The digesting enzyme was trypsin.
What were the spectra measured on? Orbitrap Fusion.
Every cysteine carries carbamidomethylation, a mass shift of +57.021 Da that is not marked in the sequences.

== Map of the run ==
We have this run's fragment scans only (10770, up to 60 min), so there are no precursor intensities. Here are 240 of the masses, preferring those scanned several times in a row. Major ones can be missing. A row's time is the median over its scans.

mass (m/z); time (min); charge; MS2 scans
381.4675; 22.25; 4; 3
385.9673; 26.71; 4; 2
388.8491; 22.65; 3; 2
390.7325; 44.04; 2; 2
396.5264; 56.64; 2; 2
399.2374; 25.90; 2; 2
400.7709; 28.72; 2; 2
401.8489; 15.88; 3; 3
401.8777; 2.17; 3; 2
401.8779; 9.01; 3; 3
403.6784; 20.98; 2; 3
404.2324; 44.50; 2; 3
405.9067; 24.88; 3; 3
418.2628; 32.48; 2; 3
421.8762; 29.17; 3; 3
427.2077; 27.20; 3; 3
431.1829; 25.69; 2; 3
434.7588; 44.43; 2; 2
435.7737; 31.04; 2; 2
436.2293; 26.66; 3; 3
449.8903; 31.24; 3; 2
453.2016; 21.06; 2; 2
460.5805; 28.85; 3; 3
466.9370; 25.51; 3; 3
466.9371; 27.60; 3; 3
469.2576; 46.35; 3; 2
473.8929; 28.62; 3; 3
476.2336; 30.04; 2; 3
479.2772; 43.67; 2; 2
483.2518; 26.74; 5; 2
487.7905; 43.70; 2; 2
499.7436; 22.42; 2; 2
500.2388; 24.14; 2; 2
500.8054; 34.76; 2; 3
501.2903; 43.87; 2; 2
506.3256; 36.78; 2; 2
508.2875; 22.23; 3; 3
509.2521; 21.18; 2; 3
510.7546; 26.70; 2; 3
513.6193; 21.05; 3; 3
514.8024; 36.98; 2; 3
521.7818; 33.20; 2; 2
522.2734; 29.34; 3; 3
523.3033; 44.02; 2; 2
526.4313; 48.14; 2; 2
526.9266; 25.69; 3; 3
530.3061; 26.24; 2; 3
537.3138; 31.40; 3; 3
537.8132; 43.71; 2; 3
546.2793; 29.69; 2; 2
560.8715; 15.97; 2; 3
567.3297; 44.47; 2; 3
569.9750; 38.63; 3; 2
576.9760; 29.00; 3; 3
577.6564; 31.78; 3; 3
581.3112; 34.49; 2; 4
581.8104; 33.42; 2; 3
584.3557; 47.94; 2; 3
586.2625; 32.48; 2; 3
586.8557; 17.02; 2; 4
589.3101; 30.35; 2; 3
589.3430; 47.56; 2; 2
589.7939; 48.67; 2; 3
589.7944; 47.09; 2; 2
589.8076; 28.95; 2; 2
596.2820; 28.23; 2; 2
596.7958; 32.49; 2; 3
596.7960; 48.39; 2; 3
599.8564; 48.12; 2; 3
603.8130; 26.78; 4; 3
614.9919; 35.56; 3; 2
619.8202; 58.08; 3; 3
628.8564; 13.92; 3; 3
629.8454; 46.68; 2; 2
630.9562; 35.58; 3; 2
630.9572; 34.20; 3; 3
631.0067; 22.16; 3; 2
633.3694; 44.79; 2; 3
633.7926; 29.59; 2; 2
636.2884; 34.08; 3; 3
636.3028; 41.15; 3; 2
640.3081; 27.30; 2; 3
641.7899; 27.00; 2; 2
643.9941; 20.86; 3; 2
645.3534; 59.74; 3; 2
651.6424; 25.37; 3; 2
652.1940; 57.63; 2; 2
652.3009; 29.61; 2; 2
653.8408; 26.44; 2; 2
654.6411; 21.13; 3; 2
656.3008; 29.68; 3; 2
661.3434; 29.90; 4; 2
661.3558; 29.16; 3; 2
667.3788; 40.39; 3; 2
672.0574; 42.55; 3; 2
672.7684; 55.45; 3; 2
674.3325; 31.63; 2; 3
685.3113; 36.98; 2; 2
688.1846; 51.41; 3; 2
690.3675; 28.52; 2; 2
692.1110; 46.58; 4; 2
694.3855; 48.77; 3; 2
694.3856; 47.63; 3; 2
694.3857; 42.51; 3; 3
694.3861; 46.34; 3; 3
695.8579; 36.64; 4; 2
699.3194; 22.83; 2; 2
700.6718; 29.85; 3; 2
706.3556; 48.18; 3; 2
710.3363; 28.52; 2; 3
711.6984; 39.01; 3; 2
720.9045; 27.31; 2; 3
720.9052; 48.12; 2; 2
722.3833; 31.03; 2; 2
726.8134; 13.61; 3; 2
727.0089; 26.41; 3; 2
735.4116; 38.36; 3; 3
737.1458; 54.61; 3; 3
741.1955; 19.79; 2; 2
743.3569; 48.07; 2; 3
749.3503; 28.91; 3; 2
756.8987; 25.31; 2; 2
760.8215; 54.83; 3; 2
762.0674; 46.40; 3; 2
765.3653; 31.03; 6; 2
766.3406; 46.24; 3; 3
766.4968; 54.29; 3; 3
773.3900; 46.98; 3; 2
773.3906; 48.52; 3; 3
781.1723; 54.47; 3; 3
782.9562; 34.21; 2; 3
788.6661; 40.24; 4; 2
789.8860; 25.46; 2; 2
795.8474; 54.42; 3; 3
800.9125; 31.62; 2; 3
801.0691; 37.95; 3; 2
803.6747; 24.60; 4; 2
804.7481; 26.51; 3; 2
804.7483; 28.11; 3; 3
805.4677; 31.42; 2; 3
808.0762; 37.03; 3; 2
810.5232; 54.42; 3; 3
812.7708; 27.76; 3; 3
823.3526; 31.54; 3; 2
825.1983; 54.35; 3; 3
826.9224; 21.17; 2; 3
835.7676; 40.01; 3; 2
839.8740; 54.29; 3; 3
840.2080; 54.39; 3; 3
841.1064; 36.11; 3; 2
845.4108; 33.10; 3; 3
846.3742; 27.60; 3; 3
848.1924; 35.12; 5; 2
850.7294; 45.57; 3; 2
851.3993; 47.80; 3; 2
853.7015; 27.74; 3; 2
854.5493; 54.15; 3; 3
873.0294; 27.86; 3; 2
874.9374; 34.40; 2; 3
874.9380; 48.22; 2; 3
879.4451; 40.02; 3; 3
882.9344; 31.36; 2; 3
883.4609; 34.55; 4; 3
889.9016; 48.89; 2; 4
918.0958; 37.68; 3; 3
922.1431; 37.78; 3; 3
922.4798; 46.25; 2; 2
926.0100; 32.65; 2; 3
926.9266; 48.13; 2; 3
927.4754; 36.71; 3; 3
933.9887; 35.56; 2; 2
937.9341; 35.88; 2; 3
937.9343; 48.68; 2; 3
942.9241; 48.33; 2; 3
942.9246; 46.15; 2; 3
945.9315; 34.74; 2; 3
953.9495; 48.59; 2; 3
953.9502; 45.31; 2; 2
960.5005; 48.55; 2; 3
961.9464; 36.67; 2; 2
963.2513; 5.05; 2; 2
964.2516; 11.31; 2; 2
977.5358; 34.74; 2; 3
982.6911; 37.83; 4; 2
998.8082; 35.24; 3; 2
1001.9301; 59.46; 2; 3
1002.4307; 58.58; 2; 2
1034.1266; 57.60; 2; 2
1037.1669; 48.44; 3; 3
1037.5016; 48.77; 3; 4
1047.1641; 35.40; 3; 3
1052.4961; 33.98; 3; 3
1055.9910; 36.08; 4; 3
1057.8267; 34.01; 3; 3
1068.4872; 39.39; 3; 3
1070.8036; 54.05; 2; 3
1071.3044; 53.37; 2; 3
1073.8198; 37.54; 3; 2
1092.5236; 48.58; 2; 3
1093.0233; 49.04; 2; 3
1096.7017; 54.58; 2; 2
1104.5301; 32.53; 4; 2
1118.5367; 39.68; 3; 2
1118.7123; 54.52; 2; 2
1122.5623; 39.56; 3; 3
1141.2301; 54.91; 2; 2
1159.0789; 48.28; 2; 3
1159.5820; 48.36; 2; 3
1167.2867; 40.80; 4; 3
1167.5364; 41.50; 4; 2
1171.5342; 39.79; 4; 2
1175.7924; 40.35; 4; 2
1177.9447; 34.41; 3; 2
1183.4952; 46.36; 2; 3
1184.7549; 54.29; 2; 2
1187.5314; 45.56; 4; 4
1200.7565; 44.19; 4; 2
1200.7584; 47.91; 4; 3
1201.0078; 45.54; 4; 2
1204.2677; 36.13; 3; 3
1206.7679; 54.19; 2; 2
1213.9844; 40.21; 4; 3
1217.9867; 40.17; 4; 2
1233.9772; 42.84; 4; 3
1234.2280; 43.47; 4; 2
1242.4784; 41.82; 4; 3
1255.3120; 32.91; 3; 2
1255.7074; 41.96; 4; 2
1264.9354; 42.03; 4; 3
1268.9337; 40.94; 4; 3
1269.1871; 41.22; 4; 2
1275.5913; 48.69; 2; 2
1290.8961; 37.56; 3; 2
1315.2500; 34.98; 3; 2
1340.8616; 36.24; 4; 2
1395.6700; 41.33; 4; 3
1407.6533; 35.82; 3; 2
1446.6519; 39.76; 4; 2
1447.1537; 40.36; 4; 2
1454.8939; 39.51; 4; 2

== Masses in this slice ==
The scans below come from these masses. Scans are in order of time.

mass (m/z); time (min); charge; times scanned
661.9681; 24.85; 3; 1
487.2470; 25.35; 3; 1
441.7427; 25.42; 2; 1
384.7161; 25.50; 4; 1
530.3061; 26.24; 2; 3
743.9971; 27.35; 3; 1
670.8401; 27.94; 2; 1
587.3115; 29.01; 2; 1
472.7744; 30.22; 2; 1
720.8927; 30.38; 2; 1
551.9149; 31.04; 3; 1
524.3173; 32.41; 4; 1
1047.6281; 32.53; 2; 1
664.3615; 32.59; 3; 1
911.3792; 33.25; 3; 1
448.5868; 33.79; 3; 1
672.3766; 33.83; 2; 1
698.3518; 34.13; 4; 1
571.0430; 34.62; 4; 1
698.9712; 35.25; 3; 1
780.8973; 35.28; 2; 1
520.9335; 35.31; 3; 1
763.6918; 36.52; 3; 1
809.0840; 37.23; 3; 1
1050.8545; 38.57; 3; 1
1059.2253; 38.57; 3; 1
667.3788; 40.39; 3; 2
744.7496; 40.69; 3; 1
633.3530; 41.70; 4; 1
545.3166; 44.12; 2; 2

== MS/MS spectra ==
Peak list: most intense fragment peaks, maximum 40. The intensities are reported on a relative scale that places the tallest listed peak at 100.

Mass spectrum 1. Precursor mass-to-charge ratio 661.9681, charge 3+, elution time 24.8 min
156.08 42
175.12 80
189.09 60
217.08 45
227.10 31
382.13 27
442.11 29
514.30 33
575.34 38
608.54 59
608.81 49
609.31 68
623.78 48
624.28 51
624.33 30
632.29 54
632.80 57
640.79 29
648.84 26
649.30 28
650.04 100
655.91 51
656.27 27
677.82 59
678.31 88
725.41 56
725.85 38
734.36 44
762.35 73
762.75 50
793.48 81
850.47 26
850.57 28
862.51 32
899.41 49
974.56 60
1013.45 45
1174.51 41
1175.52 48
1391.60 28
Assignment: SENGELGNGLNHSNNNGTR, very likely, 90%
Assigned peaks: 175.12 [y1+], 189.09 [a2+], 217.08 [b2+], 640.79 [y12-NH3++], 649.30 [y12++], 677.82 [y13++], 678.31 [y13++ isotope], 725.85 [y14-NH3++], 734.36 [y14++], 762.35 [y7+], 899.41 [y8+], 1013.45 [y9+]

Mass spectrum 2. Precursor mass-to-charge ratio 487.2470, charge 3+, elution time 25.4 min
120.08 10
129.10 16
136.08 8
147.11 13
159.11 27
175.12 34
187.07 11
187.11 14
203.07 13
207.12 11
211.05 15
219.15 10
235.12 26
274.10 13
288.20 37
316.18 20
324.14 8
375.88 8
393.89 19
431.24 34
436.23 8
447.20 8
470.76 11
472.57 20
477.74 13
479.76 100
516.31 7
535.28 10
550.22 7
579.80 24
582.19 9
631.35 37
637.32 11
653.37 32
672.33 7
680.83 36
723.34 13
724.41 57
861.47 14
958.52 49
Assignment: VSDAEPHAHVELR, near certain, 99%
Assigned peaks: 159.11 [a2+], 175.12 [y1+], 187.07 [int. DA], 187.11 [b2+], 203.07 [int. SD], 207.12 [int. PH-CO], 235.12 [int. PH], 274.10 [int. SDA], 288.20 [y2+], 431.24 [y7++], 470.76 [y8-H2O++], 479.76 [y8++], 516.31 [y4+], 535.28 [y9-H2O++], 579.80 [y10++], 637.32 [y11++], 653.37 [y5+], 680.83 [y12++], 724.41 [y6+], 861.47 [y7+], 958.52 [y8+]

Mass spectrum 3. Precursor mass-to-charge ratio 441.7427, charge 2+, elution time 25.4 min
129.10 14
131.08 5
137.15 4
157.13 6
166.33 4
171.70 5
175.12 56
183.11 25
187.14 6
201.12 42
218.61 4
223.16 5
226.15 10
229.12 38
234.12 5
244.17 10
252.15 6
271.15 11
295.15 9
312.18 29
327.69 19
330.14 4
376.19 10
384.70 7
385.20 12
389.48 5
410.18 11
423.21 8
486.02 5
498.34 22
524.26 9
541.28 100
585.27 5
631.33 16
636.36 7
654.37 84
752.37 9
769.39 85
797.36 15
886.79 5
Assignment: LDLTQHR, near certain, 99%
Assigned peaks: 175.12 [y1+], 201.12 [a2+], 229.12 [b2+], 271.15 [y4++], 295.15 [y2-NH3+], 312.18 [y2+], 327.69 [y5++], 376.19 [y6-H2O++], 385.20 [y6++], 423.21 [y3-NH3+], 524.26 [y4-NH3+], 541.28 [y4+], 636.36 [y5-H2O+], 654.37 [y5+], 752.37 [y6-NH3+], 769.39 [y6+]

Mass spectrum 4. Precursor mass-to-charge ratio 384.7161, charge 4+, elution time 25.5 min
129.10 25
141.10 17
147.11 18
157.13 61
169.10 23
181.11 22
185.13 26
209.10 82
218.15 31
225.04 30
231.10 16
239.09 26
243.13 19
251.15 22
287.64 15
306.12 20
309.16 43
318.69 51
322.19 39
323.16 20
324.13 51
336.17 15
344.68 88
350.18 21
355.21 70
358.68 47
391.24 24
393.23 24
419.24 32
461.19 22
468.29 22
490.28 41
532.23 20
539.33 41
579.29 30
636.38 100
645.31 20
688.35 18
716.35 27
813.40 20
Assignment: LAAIHADHAPAIHAK, near certain, 99%
Assigned peaks: 129.10 [y1-H2O+], 147.11 [y1+], 157.13 [a2+], 185.13 [b2+], 218.15 [y2+], 318.69 [y6++], 322.19 [int. AIH], 324.13 [int. HAD], 355.21 [y3+], 393.23 [int. AAIH], 419.24 [int. PAIH], 461.19 [int. HADH], 468.29 [y4+], 490.28 [int. PAIHA], 539.33 [y5+], 636.38 [y6+]

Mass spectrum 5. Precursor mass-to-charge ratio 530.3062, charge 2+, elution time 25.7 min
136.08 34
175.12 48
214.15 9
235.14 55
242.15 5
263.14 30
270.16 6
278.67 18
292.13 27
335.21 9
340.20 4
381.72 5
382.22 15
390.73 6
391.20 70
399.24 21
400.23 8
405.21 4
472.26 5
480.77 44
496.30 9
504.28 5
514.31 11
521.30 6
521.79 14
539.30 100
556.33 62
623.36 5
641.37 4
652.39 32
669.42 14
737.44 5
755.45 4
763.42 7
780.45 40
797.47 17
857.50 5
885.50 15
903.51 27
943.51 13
Assignment: VYQIPQRR, near certain, 99%
Assigned peaks: 136.08 [Imm-Y], 175.12 [y1+], 214.15 [int. QI-CO], 235.14 [a2+], 242.15 [int. QI], 263.14 [b2+], 270.16 [y4-NH3++], 278.67 [y4++], 292.13 [int. YQ], 335.21 [y5++], 382.22 [int. PQR], 390.73 [y6-NH3++], 391.20 [b3+], 399.24 [y6++], 405.21 [int. YQI], 472.26 [y7-NH3++], 480.77 [y7++], 504.28 [b4+], 521.30 [precursor-H2O++], 521.79 [precursor-NH3++], 539.30 [y4-NH3+], 556.33 [y4+], 652.39 [y5-NH3+], 669.42 [y5+], 780.45 [y6-NH3+], 797.47 [y6+], 857.50 [a7+], 885.50 [b7+], 943.51 [y7-NH3+]

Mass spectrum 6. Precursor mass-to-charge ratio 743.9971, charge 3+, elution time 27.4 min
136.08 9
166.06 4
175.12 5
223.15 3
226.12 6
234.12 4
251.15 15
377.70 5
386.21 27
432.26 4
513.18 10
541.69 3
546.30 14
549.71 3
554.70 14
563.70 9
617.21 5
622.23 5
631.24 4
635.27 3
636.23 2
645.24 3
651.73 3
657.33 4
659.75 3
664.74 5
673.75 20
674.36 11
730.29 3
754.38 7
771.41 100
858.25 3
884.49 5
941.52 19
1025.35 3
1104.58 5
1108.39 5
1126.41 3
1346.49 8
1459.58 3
Assignment: LHCSHCDDTYGLPQNGTVR, near certain, 99%
Assigned peaks: 136.08 [Imm-Y], 175.12 [y1+], 223.15 [a2+], 226.12 [int. PQ], 251.15 [b2+], 377.70 [y7-NH3++], 386.21 [y7++], 432.26 [y4+], 513.18 [b8++], 546.30 [y5+], 554.70 [b9-H2O++], 563.70 [b9++], 635.27 [b5+], 636.23 [b10-H2O++], 645.24 [b10++], 657.33 [y6-NH3+], 664.74 [b11-H2O++], 673.75 [b11++], 674.36 [y6+], 730.29 [b12++], 754.38 [y7-NH3+], 771.41 [y7+], 884.49 [y8+], 941.52 [y9+], 1025.35 [b8+], 1104.58 [y10+], 1108.39 [b9-H2O+], 1126.41 [b9+], 1346.49 [b11+], 1459.58 [b12+]

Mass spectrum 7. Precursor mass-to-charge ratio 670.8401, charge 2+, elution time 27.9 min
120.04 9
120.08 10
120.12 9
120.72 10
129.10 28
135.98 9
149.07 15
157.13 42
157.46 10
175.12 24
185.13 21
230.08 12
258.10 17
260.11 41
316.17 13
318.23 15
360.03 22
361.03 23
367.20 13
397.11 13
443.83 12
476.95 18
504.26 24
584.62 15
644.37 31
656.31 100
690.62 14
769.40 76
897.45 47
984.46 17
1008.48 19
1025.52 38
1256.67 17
Assignment: ALMQQISEQHR, near certain, 99%
Assigned peaks: 157.13 [a2+], 175.12 [y1+], 185.13 [b2+], 260.11 [int. MQ], 316.17 [b3+], 504.26 [y8-H2O++], 656.31 [y5+], 769.40 [y6+], 897.45 [y7+], 1008.48 [y8-NH3+], 1025.52 [y8+]

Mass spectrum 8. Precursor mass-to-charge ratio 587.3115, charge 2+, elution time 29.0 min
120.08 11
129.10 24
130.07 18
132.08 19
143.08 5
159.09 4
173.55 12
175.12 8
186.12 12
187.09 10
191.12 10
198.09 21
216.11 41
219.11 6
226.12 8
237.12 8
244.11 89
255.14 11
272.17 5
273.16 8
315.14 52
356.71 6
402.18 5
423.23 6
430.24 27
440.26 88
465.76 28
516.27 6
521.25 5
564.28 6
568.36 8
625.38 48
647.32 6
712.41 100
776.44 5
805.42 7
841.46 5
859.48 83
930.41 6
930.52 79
Assignment: GWAFSGKPAPR, near certain, 99%
Assigned peaks: 120.08 [Imm-F], 159.09 [Imm-W], 175.12 [y1+], 186.12 [int. GK], 191.12 [int. AF-CO], 216.11 [a2+], 219.11 [int. AF], 244.11 [b2+], 255.14 [y2-NH3+], 272.17 [y2+], 273.16 [int. SGK], 315.14 [b3+], 356.71 [y7++], 423.23 [y4-NH3+], 430.24 [y8++], 440.26 [y4+], 465.76 [y9++], 568.36 [y5+], 625.38 [y6+], 712.41 [y7+], 841.46 [y8-H2O+], 859.48 [y8+], 930.52 [y9+]

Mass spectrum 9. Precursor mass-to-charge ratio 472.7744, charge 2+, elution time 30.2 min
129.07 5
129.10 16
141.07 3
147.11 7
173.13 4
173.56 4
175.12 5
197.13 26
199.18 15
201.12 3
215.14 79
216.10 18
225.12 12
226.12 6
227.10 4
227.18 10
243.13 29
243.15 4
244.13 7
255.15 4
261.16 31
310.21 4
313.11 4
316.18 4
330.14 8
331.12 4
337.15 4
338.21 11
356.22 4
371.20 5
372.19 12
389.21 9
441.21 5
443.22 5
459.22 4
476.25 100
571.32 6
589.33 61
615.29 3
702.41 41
Assignment: ELLLSQNK, near certain, 98%
Assigned peaks: 129.10 [y1-H2O+], 147.11 [y1+], 173.13 [int. LS-CO], 199.18 [int. LL-CO], 201.12 [int. LS], 215.14 [a2+], 216.10 [int. SQ], 225.12 [b2-H2O+], 227.18 [int. LL], 243.13 [b2+], 243.15 [y2-H2O+], 244.13 [y2-NH3+], 261.16 [y2+], 330.14 [int. SQN], 338.21 [b3-H2O+], 356.22 [b3+], 371.20 [y3-H2O+], 372.19 [y3-NH3+], 389.21 [y3+], 443.22 [int. LSQN], 459.22 [y4-NH3+], 476.25 [y4+], 571.32 [y5-H2O+], 589.33 [y5+], 702.41 [y6+]

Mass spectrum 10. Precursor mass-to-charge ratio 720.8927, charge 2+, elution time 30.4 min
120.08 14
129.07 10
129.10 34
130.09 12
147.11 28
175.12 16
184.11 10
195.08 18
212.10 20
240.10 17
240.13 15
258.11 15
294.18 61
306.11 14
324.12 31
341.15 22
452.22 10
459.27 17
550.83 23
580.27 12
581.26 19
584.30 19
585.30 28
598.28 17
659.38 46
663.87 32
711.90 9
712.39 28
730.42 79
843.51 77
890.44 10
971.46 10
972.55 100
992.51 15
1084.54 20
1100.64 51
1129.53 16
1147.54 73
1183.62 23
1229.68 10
Assignment: NPEKELATVANVR, near certain, 99%
Assigned peaks: 175.12 [y1+], 184.11 [a2+], 195.08 [b2-NH3+], 212.10 [b2+], 324.12 [b3-NH3+], 341.15 [b3+], 452.22 [b4-NH3+], 459.27 [y4+], 550.83 [y10++], 580.27 [b5-H2O+], 581.26 [b5-NH3+], 584.30 [b11++], 598.28 [b5+], 659.38 [y6+], 663.87 [y12++], 712.39 [precursor-NH3++], 730.42 [y7+], 843.51 [y8+], 972.55 [y9+], 1100.64 [y10+], 1229.68 [y11+]

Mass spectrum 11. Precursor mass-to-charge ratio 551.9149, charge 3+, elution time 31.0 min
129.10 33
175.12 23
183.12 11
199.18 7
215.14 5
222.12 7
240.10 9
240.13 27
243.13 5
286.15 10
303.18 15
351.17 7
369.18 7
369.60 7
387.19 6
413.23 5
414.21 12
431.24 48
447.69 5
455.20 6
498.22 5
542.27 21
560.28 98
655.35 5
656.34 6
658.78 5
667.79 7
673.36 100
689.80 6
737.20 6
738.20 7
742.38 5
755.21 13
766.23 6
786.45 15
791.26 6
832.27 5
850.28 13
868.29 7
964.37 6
Assignment: EKEEADLLLEQQR with an iron(III) ion in place of three protons (+52.911 Da); the site is not settled, very likely, 90%
Assigned peaks: 175.12 [y1+], 215.14 [int. LE-CO], 240.13 [b2-H2O+], 243.13 [int. LE], 286.15 [y2-NH3+], 303.18 [y2+], 369.18 [b3-H2O+], 387.19 [b3+], 413.23 [y3-H2O+], 414.21 [y3-NH3+], 431.24 [y3+], 542.27 [y4-H2O+], 560.28 [y4+], 655.35 [y5-H2O+], 656.34 [y5-NH3+], 673.36 [y5+], 737.20 [b6-H2O+], 755.21 [b6+], 786.45 [y6+], 850.28 [b7-H2O+], 868.29 [b7+]

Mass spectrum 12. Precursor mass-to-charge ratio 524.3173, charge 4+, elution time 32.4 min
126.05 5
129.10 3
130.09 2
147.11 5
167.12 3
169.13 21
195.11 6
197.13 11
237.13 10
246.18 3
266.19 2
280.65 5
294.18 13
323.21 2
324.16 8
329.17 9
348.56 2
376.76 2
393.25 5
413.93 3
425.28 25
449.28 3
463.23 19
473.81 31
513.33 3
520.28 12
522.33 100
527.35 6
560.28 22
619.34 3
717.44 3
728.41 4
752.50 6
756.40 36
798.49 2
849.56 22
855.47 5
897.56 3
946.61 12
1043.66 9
Assignment: VHPEPPVVPVPPPPKPAIVK, near certain, 99%
Assigned peaks: 129.10 [y1-H2O+], 130.09 [y1-NH3+], 147.11 [y1+], 167.12 [int. PP-CO], 169.13 [int. PV-CO], 195.11 [int. PP], 197.13 [int. PV], 237.13 [b2+], 246.18 [y2+], 280.65 [b5++], 294.18 [int. PPV], 323.21 [int. PPK], 324.16 [int. PEP], 329.17 [b6++], 348.56 [y10+++], 376.76 [y7++], 393.25 [int. PPVV], 413.93 [y12+++], 425.28 [y8++], 463.23 [b4+], 473.81 [y9++], 520.28 [int. PEPPV], 522.33 [y10++], 527.35 [y5+], 560.28 [b5+], 619.34 [int. PEPPVV], 728.41 [a7+], 752.50 [y7+], 756.40 [b7+], 849.56 [y8+], 855.47 [b8+], 946.61 [y9+], 1043.66 [y10+]

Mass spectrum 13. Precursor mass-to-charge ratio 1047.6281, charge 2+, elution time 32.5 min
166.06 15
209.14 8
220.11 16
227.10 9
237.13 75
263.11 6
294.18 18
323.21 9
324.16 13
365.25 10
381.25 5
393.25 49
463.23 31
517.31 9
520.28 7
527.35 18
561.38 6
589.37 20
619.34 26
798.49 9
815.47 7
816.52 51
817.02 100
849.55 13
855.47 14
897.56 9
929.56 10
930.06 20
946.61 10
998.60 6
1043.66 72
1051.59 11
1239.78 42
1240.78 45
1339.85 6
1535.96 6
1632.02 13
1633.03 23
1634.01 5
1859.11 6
Same neutral mass as scan 12, in a different charge state and at about the same time. Shared peaks include that scan's b2+, b4+, b8+, y5+, y8+, y9+ and y10+.
Assignment: VHPEPPVVPVPPPPKPAIVK, very likely, 90%
Assigned peaks: 209.14 [a2+], 227.10 [int. PE], 237.13 [b2+], 294.18 [int. PPV], 323.21 [int. PPK], 324.16 [int. PEP], 381.25 [int. PAIV], 393.25 [int. PPVV], 463.23 [b4+], 517.31 [int. PPPPK], 520.28 [int. PEPPV], 527.35 [y5+], 589.37 [int. PPVVPV], 619.34 [int. PEPPVV], 816.52 [y16++], 849.55 [y8+], 855.47 [b8+], 929.56 [y18++], 930.06 [y18++ isotope], 946.61 [y9+], 1043.66 [y10+], 1051.59 [b10+], 1239.78 [y12+], 1240.78 [y12+ isotope], 1632.02 [y16+], 1633.03 [y16+ isotope]

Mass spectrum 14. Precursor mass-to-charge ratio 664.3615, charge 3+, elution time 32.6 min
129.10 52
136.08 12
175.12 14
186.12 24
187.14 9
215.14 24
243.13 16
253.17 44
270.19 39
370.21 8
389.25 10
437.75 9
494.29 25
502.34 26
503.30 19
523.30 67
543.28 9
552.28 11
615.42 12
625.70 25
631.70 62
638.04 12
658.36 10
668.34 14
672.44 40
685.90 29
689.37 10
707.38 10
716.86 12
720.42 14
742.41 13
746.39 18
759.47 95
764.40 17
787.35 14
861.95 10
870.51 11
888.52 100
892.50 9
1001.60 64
Assignment: LRPSS[Phospho]PSGKLESGIILTR, very likely, 95%
Assigned peaks: 175.12 [y1+], 186.12 [y3-H2O++], 187.14 [int. LT-CO], 215.14 [int. LT], 243.13 [int. LE], 253.17 [b2-NH3+], 270.19 [b2+], 370.21 [int. PSGK], 389.25 [y3+], 502.34 [y4+], 503.30 [b10-H3PO4++], 523.30 [b5-H3PO4+], 543.28 [b10-H2O++], 552.28 [b10++], 615.42 [y5+], 631.70 [precursor-H3PO4+++], 658.36 [precursor-H2O+++], 672.44 [y6+], 685.90 [y13++], 707.38 [b7-H3PO4+], 720.42 [y14-H3PO4++], 759.47 [y7+], 764.40 [b8-H3PO4+], 787.35 [b7-H2O+], 888.52 [y8+], 892.50 [b9-H3PO4+], 1001.60 [y9+]

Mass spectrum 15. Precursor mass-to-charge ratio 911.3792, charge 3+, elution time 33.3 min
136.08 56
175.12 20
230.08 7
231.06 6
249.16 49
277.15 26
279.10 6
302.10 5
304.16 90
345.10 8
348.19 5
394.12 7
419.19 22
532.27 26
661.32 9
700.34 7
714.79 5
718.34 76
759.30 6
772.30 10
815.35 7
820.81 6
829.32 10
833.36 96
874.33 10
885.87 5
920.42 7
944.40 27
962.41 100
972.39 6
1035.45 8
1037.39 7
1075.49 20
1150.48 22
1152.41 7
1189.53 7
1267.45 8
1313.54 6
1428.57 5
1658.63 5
Assignment: LYAQSHGYDDYDDNLEDGEIDER, near certain, 99%
Assigned peaks: 136.08 [Imm-Y], 175.12 [y1+], 230.08 [int. DN], 231.06 [int. DD], 249.16 [a2+], 277.15 [b2+], 279.10 [int. YD], 302.10 [int. EDG], 304.16 [y2+], 345.10 [int. DDN], 348.19 [b3+], 394.12 [int. YDD], 419.19 [y3+], 532.27 [y4+], 661.32 [y5+], 700.34 [b6+], 714.79 [b12++], 718.34 [y6+], 772.30 [b13++], 815.35 [y7-H2O+], 820.81 [b14-NH3++], 829.32 [b14++], 833.36 [y7+], 885.87 [b15++], 920.42 [b8+], 944.40 [y8-H2O+], 962.41 [y8+], 1035.45 [b9+], 1075.49 [y9+], 1150.48 [b10+], 1189.53 [y10+], 1313.54 [b11+], 1428.57 [b12+]

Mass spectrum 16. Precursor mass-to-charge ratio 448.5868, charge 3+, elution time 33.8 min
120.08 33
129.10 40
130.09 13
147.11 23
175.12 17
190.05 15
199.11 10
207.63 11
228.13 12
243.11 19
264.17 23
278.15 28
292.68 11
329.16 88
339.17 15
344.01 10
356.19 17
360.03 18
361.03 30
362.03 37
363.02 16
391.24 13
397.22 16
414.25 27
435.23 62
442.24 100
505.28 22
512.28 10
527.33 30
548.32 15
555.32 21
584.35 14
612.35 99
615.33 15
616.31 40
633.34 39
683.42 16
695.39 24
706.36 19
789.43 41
Assignment: GRDLIGVQNLMK, near certain, 99%
Assigned peaks: 129.10 [y1-H2O+], 130.09 [y1-NH3+], 147.11 [y1+], 228.13 [int. VQ], 243.11 [int. QN], 278.15 [y2+], 329.16 [b3+], 356.19 [int. QNL], 391.24 [y3+], 414.25 [a4+], 442.24 [b4+], 505.28 [y4+], 527.33 [a5+], 555.32 [b5+], 584.35 [a6+], 612.35 [b6+], 616.31 [y5-NH3+], 633.34 [y5+], 789.43 [y7+]

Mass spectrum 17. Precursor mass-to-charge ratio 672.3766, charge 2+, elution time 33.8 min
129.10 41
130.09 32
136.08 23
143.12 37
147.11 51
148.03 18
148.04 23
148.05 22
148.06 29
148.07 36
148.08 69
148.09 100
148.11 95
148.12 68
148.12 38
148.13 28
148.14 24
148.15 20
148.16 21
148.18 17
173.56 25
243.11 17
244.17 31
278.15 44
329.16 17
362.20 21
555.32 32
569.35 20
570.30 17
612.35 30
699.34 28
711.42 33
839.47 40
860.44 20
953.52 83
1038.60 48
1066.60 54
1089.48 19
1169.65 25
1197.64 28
Same neutral mass as scan 16, in a different charge state and at about the same time. The peaks in common include scan 16's b3+, b5+, b6+, y1+ and y2+.
Assignment: GRDLIGVQNLMK, near certain, 99%
Assigned peaks: 129.10 [y1-H2O+], 130.09 [y1-NH3+], 147.11 [y1+], 278.15 [y2+], 329.16 [b3+], 555.32 [b5+], 612.35 [b6+], 711.42 [b7+], 839.47 [b8+], 953.52 [b9+], 1066.60 [b10+], 1169.65 [a11+], 1197.64 [b11+]

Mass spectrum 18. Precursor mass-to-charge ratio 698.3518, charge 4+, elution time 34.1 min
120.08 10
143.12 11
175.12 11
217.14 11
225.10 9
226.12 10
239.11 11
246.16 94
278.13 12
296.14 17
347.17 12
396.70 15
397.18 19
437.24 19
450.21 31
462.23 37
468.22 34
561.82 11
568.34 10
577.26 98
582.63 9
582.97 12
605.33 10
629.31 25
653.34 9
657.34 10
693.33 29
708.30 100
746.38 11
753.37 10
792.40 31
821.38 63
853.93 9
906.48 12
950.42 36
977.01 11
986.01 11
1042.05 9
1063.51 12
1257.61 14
Assignment: ASHTAPQVLFSHKEPPLELMDTDAR, near certain, 99%
Assigned peaks: 120.08 [Imm-F], 175.12 [y1+], 225.10 [int. SH], 226.12 [int. PQ], 239.11 [int. HT], 246.16 [y2+], 278.13 [b3-H2O+], 296.14 [b3+], 347.17 [b7++], 396.70 [b8++], 397.18 [b4+], 437.24 [int. EPPL], 450.21 [b5-H2O+], 462.23 [y4+], 468.22 [b5+], 577.26 [y5+], 629.31 [y11++], 657.34 [b18+++], 693.33 [b7+], 708.30 [y6+], 792.40 [b8+], 821.38 [y7+], 950.42 [y8+], 1042.05 [b19++], 1063.51 [y9+], 1257.61 [y11+]

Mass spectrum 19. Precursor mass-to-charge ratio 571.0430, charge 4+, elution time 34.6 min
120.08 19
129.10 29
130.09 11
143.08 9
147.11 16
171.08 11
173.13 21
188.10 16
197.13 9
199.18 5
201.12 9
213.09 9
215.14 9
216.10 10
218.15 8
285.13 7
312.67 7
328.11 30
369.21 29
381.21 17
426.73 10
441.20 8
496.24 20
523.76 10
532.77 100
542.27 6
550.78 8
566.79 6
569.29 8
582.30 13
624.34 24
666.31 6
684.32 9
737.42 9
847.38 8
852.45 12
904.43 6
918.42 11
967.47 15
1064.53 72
Assignment: NTFHKFEITVPDDLKDYAK, near certain, 99%
Assigned peaks: 120.08 [Imm-F], 129.10 [y1-H2O+], 130.09 [y1-NH3+], 147.11 [y1+], 188.10 [a2+], 197.13 [int. VP], 201.12 [y2-NH3+], 213.09 [int. PD], 215.14 [int. IT], 216.10 [b2+], 218.15 [y2+], 285.13 [int. FH], 312.67 [y5++], 328.11 [int. PDD], 369.21 [y6++], 381.21 [y3+], 426.73 [y7++], 441.20 [int. PDDL], 496.24 [y4+], 523.76 [y9-H2O++], 532.77 [y9++], 542.27 [int. HKFE], 550.78 [b9-H2O++], 566.79 [precursor-NH3++++], 569.29 [int. PDDLK], 582.30 [y10++], 624.34 [y5+], 684.32 [int. PDDLKD], 737.42 [y6+], 852.45 [y7+], 904.43 [b7+], 967.47 [y8+], 1064.53 [y9+]

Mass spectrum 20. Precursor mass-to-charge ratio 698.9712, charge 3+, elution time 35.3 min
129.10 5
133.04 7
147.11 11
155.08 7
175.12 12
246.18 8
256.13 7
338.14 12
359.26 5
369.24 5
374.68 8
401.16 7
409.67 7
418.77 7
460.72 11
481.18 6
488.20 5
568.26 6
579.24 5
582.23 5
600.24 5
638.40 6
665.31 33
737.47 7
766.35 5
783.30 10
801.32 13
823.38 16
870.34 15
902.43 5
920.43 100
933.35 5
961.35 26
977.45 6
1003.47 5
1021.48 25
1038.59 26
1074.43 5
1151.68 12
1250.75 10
Assignment: EAHFDSNCITPGTPFMDR, near certain, 99%
Assigned peaks: 133.04 [Imm-C(cam)], 155.08 [int. PG], 175.12 [y1+], 256.13 [int. TPG], 338.14 [b3+], 374.68 [y6-H2O++], 401.16 [b7++], 460.72 [y8++], 481.18 [b8++], 568.26 [y4+], 579.24 [b10-H2O++], 582.23 [b5-H2O+], 600.24 [b5+], 665.31 [y5+], 766.35 [y6+], 783.30 [b7-H2O+], 801.32 [b7+], 823.38 [y7+], 902.43 [y8-H2O+], 920.43 [y8+], 933.35 [a8+], 961.35 [b8+], 1003.47 [y9-H2O+], 1021.48 [y9+], 1074.43 [b9+]

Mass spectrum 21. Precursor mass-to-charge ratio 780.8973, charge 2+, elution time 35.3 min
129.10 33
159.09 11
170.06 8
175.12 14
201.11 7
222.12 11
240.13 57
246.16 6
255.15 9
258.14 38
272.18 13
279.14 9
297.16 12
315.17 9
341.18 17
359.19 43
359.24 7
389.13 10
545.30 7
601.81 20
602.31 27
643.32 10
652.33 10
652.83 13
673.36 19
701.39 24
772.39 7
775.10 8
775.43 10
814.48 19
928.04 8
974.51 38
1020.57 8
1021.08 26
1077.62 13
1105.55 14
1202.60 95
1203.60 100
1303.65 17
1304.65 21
Assignment: EKTPMCLVNELAR, near certain, 99%
Assigned peaks: 175.12 [y1+], 240.13 [b2-H2O+], 246.16 [y2+], 258.14 [b2+], 341.18 [b3-H2O+], 359.19 [b3+], 359.24 [y3+], 389.13 [int. PMC], 601.81 [y10++], 602.31 [y10++ isotope], 643.32 [y11-H2O++], 652.33 [y11++], 652.83 [y11++ isotope], 701.39 [y6+], 814.48 [y7+], 974.51 [y8+], 1105.55 [y9+], 1202.60 [y10+], 1203.60 [y10+ isotope], 1303.65 [y11+], 1304.65 [y11+ isotope]

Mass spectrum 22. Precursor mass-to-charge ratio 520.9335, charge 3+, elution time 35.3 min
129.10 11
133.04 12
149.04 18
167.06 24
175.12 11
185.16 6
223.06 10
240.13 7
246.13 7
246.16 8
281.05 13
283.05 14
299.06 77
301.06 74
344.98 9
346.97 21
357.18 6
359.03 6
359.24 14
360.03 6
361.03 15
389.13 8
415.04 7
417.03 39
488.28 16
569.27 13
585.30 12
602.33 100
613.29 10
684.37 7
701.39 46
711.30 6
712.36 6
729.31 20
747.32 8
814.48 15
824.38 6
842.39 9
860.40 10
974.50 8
The same neutral mass as scan 21, at another charge and at about the same time. The peaks in common include scan 21's y1+, y2+, y3+, y6+, y7+ and y8+.
Assignment: EKTPMCLVNELAR, near certain, 99%
Assigned peaks: 133.04 [Imm-C(cam)], 175.12 [y1+], 240.13 [b2-H2O+], 246.16 [y2+], 357.18 [int. NEL], 359.24 [y3+], 389.13 [int. PMC], 488.28 [y4+], 569.27 [b5-H2O+], 585.30 [y5-NH3+], 602.33 [y5+], 684.37 [y6-NH3+], 701.39 [y6+], 729.31 [b6-H2O+], 747.32 [b6+], 814.48 [y7+], 842.39 [b7-H2O+], 860.40 [b7+], 974.50 [y8+]

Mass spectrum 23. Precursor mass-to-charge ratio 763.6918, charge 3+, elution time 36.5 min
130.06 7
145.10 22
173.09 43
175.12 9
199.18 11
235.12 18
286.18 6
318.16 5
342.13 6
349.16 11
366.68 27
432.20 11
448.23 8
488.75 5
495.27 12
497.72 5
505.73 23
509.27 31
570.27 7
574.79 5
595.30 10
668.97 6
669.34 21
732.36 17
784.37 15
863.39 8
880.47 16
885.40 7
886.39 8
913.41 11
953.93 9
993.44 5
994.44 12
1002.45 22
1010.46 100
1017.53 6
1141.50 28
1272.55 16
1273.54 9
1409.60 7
Assignment: TALPHNVFHMMPEDVTYMR, near certain, 99%
Assigned peaks: 145.10 [a2+], 173.09 [b2+], 175.12 [y1+], 235.12 [y3++], 286.18 [b3+], 342.13 [int. PED], 349.16 [int. PHN], 448.23 [int. PHNV], 505.73 [y8++], 509.27 [b9++], 570.27 [y4+], 574.79 [b10++], 595.30 [int. PHNVF], 669.34 [y5+], 732.36 [int. PHNVFH], 784.37 [y6+], 880.47 [b8+], 885.40 [y14++], 913.41 [y7+], 953.93 [y15++], 993.44 [y8-NH3+], 1002.45 [y16++], 1010.46 [y8+], 1017.53 [b9+], 1141.50 [y9+], 1272.55 [y10+], 1409.60 [y11+]

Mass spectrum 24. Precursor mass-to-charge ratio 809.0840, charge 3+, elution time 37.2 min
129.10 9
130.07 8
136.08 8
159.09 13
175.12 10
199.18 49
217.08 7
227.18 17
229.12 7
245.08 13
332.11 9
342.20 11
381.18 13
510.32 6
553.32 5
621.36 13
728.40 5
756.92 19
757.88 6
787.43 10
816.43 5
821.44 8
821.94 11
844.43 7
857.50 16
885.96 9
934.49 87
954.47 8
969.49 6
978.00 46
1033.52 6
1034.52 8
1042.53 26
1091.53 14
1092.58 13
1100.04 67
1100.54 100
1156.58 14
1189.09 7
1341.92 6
Assignment: LLDESPEEGVDRLDLYAVHVR, near certain, 99%
Assigned peaks: 136.08 [Imm-Y], 175.12 [y1+], 199.18 [a2+], 217.08 [int. ES], 227.18 [b2+], 229.12 [int. LD], 245.08 [int. DE], 332.11 [int. DES], 342.20 [b3+], 510.32 [y4+], 621.36 [y10++], 728.40 [y12++], 756.92 [y13++], 821.44 [y14++], 821.94 [y14++ isotope], 857.50 [y7+], 885.96 [y15++], 934.49 [y16++], 969.49 [y17-NH3++], 978.00 [y17++], 1033.52 [y18-H2O++], 1042.53 [y18++], 1091.53 [y19-NH3++], 1100.04 [y19++], 1100.54 [y19++ isotope], 1156.58 [y20++]

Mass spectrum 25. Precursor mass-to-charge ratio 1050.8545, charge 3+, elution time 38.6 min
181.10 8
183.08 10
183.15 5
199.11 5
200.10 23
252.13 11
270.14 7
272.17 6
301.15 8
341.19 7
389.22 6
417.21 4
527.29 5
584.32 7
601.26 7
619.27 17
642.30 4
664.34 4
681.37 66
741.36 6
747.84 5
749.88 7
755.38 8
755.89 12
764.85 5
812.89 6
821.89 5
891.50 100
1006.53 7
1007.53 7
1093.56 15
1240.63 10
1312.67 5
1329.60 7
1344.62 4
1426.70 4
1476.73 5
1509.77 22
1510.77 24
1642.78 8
Assignment: AQTSADDVVNRADANIPTAFSDPLPGPSAPR, very likely, 90%
Assigned peaks: 181.10 [int. PT-H2O], 183.08 [b2-NH3+], 199.11 [int. PT], 200.10 [b2+], 252.13 [int. PGP], 270.14 [int. PTA], 272.17 [y2+], 301.15 [b3+], 341.19 [y7++], 389.22 [y8-NH3++], 417.21 [int. PTAF], 527.29 [y5+], 584.32 [y6+], 619.27 [int. PTAFSD], 664.34 [y7-NH3+], 681.37 [y7+], 755.38 [y15++], 755.89 [y15++ isotope], 764.85 [b15++], 812.89 [b16-NH3++], 891.50 [y9+], 1006.53 [y10+], 1007.53 [y10+ isotope], 1093.56 [y11+], 1240.63 [y12+], 1509.77 [y15+], 1510.77 [y15+ isotope]

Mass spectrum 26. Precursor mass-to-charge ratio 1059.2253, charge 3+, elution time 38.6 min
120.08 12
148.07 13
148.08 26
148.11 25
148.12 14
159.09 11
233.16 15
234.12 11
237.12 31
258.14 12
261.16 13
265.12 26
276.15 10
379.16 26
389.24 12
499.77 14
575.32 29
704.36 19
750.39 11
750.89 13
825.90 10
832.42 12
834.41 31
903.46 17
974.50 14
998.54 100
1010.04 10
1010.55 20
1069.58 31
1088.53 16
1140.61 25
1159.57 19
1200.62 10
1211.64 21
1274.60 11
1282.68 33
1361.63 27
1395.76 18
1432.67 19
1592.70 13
Assignment: FIFQQINYNKDANAIIAAAAPNATRPNTK, very likely, 90%
Assigned peaks: 120.08 [Imm-F], 233.16 [a2+], 261.16 [b2+], 499.77 [y9++], 825.90 [b14-NH3++], 834.41 [b14++], 974.50 [b17-NH3++], 998.54 [y9+], 1069.58 [y10+], 1140.61 [y11+], 1211.64 [y12+], 1282.68 [y13+], 1395.76 [y14+]

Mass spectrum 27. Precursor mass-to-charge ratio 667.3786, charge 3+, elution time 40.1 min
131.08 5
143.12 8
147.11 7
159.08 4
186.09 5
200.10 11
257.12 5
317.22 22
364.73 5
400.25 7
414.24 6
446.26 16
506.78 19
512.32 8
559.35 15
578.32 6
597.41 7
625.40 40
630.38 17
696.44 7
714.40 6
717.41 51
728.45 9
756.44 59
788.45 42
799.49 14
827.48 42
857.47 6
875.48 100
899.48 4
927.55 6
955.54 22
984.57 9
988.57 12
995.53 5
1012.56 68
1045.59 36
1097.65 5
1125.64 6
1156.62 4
Assignment: LRELLMAQGLSASALEGLK, near certain, 99%
Assigned peaks: 131.08 [int. SA-CO], 147.11 [y1+], 159.08 [int. SA], 186.09 [int. QG], 200.10 [int. AQ], 257.12 [int. AQG], 317.22 [y3+], 414.24 [b7++], 446.26 [y4+], 506.78 [b9++], 512.32 [b4+], 559.35 [y5+], 578.32 [y12-H2O++], 597.41 [a5+], 625.40 [b5+], 630.38 [y6+], 717.41 [y7+], 728.45 [a6+], 756.44 [b6+], 788.45 [y8+], 799.49 [a7+], 827.48 [b7+], 857.47 [y9-H2O+], 875.48 [y9+], 927.55 [a8+], 955.54 [b8+], 984.57 [a9+], 988.57 [y10+], 995.53 [b9-NH3+], 1012.56 [b9+], 1045.59 [y11+], 1097.65 [a10+], 1125.64 [b10+], 1156.62 [y12-NH3+]

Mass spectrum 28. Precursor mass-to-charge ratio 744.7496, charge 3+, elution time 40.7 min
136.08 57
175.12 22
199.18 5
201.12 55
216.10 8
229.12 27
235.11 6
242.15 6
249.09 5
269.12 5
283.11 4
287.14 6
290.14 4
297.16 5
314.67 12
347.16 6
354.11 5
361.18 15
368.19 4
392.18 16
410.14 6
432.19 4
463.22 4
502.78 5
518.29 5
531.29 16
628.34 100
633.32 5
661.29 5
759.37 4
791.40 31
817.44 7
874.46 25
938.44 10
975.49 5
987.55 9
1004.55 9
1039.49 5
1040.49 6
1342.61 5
Assignment: LLQAHALQELQLGALDETIR, very likely, 90%
Assigned peaks: 175.12 [y1+], 199.18 [a2+], 502.78 [b9++], 518.29 [y4+], 633.32 [y5+], 817.44 [y7+], 874.46 [y8+], 987.55 [y9+], 1004.55 [b9+]
Probable co-eluting peptide: DLYANTVLSGGTTM[Oxidation]YPGIADR, 3+, precursor 744.36. Ions: 229.12 [b2+], 290.14 [y2+], 361.18 [y3+], 392.18 [b3+], 463.22 [b4+], 531.29 [y5+], 628.34 [y6+], 791.40 [y7+], 938.44 [y8+], 1039.49 [y9+]

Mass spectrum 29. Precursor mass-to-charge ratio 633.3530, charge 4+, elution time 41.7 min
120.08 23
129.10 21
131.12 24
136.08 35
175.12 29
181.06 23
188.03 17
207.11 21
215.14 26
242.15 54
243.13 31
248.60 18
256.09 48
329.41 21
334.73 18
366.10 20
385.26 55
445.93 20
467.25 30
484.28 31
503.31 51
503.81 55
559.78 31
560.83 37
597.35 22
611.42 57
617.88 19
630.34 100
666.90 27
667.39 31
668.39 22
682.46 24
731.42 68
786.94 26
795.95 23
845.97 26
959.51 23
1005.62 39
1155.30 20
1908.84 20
Assignment: LQELIENTQEVLDPLKELHLR, near certain, 99%
Assigned peaks: 175.12 [y1+], 242.15 [b2+], 467.25 [b4-NH3+], 484.28 [b4+], 503.31 [y8++], 503.81 [y8++ isotope], 560.83 [y9++], 597.35 [b5+], 666.90 [y11++], 667.39 [y5+], 731.42 [y12++], 786.94 [y13-NH3++], 845.97 [y14++], 1005.62 [y8+]

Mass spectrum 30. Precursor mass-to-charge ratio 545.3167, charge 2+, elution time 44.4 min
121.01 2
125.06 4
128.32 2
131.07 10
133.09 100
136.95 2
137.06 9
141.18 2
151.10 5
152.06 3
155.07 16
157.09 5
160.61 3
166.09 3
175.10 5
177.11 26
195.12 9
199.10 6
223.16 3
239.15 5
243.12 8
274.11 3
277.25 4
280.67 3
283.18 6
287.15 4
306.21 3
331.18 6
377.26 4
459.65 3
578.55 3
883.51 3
Assignment: no reliable match

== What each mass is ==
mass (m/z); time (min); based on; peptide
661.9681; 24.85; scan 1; SENGELGNGLNHSNNNGTR
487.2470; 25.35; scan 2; VSDAEPHAHVELR
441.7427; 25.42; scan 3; LDLTQHR
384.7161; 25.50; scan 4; LAAIHADHAPAIHAK
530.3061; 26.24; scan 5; VYQIPQRR
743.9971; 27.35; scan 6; LHCSHCDDTYGLPQNGTVR
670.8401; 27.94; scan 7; ALMQQISEQHR
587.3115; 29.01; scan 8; GWAFSGKPAPR
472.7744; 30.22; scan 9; ELLLSQNK
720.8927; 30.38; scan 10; NPEKELATVANVR
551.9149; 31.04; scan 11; EKEEADLLLEQQR plus an iron(III) ion in place of three protons (+52.911 Da), site not determined
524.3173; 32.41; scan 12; VHPEPPVVPVPPPPKPAIVK
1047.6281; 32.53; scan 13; VHPEPPVVPVPPPPKPAIVK
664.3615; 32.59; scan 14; LRPSS[Phospho]PSGKLESGIILTR
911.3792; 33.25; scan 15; LYAQSHGYDDYDDNLEDGEIDER
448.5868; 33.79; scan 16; GRDLIGVQNLMK
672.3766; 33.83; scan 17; GRDLIGVQNLMK
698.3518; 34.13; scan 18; ASHTAPQVLFSHKEPPLELMDTDAR
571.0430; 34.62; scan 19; NTFHKFEITVPDDLKDYAK
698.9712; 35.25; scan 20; EAHFDSNCITPGTPFMDR
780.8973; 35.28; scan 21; EKTPMCLVNELAR
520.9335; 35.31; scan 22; EKTPMCLVNELAR
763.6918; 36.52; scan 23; TALPHNVFHMMPEDVTYMR
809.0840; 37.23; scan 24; LLDESPEEGVDRLDLYAVHVR
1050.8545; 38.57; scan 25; AQTSADDVVNRADANIPTAFSDPLPGPSAPR
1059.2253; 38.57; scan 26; FIFQQINYNKDANAIIAAAAPNATRPNTK
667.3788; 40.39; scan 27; LRELLMAQGLSASALEGLK
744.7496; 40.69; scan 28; LLQAHALQELQLGALDETIR
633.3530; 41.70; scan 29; LQELIENTQEVLDPLKELHLR
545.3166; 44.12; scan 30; likely an ethoxylated polymer, in a series with steps of C2H4O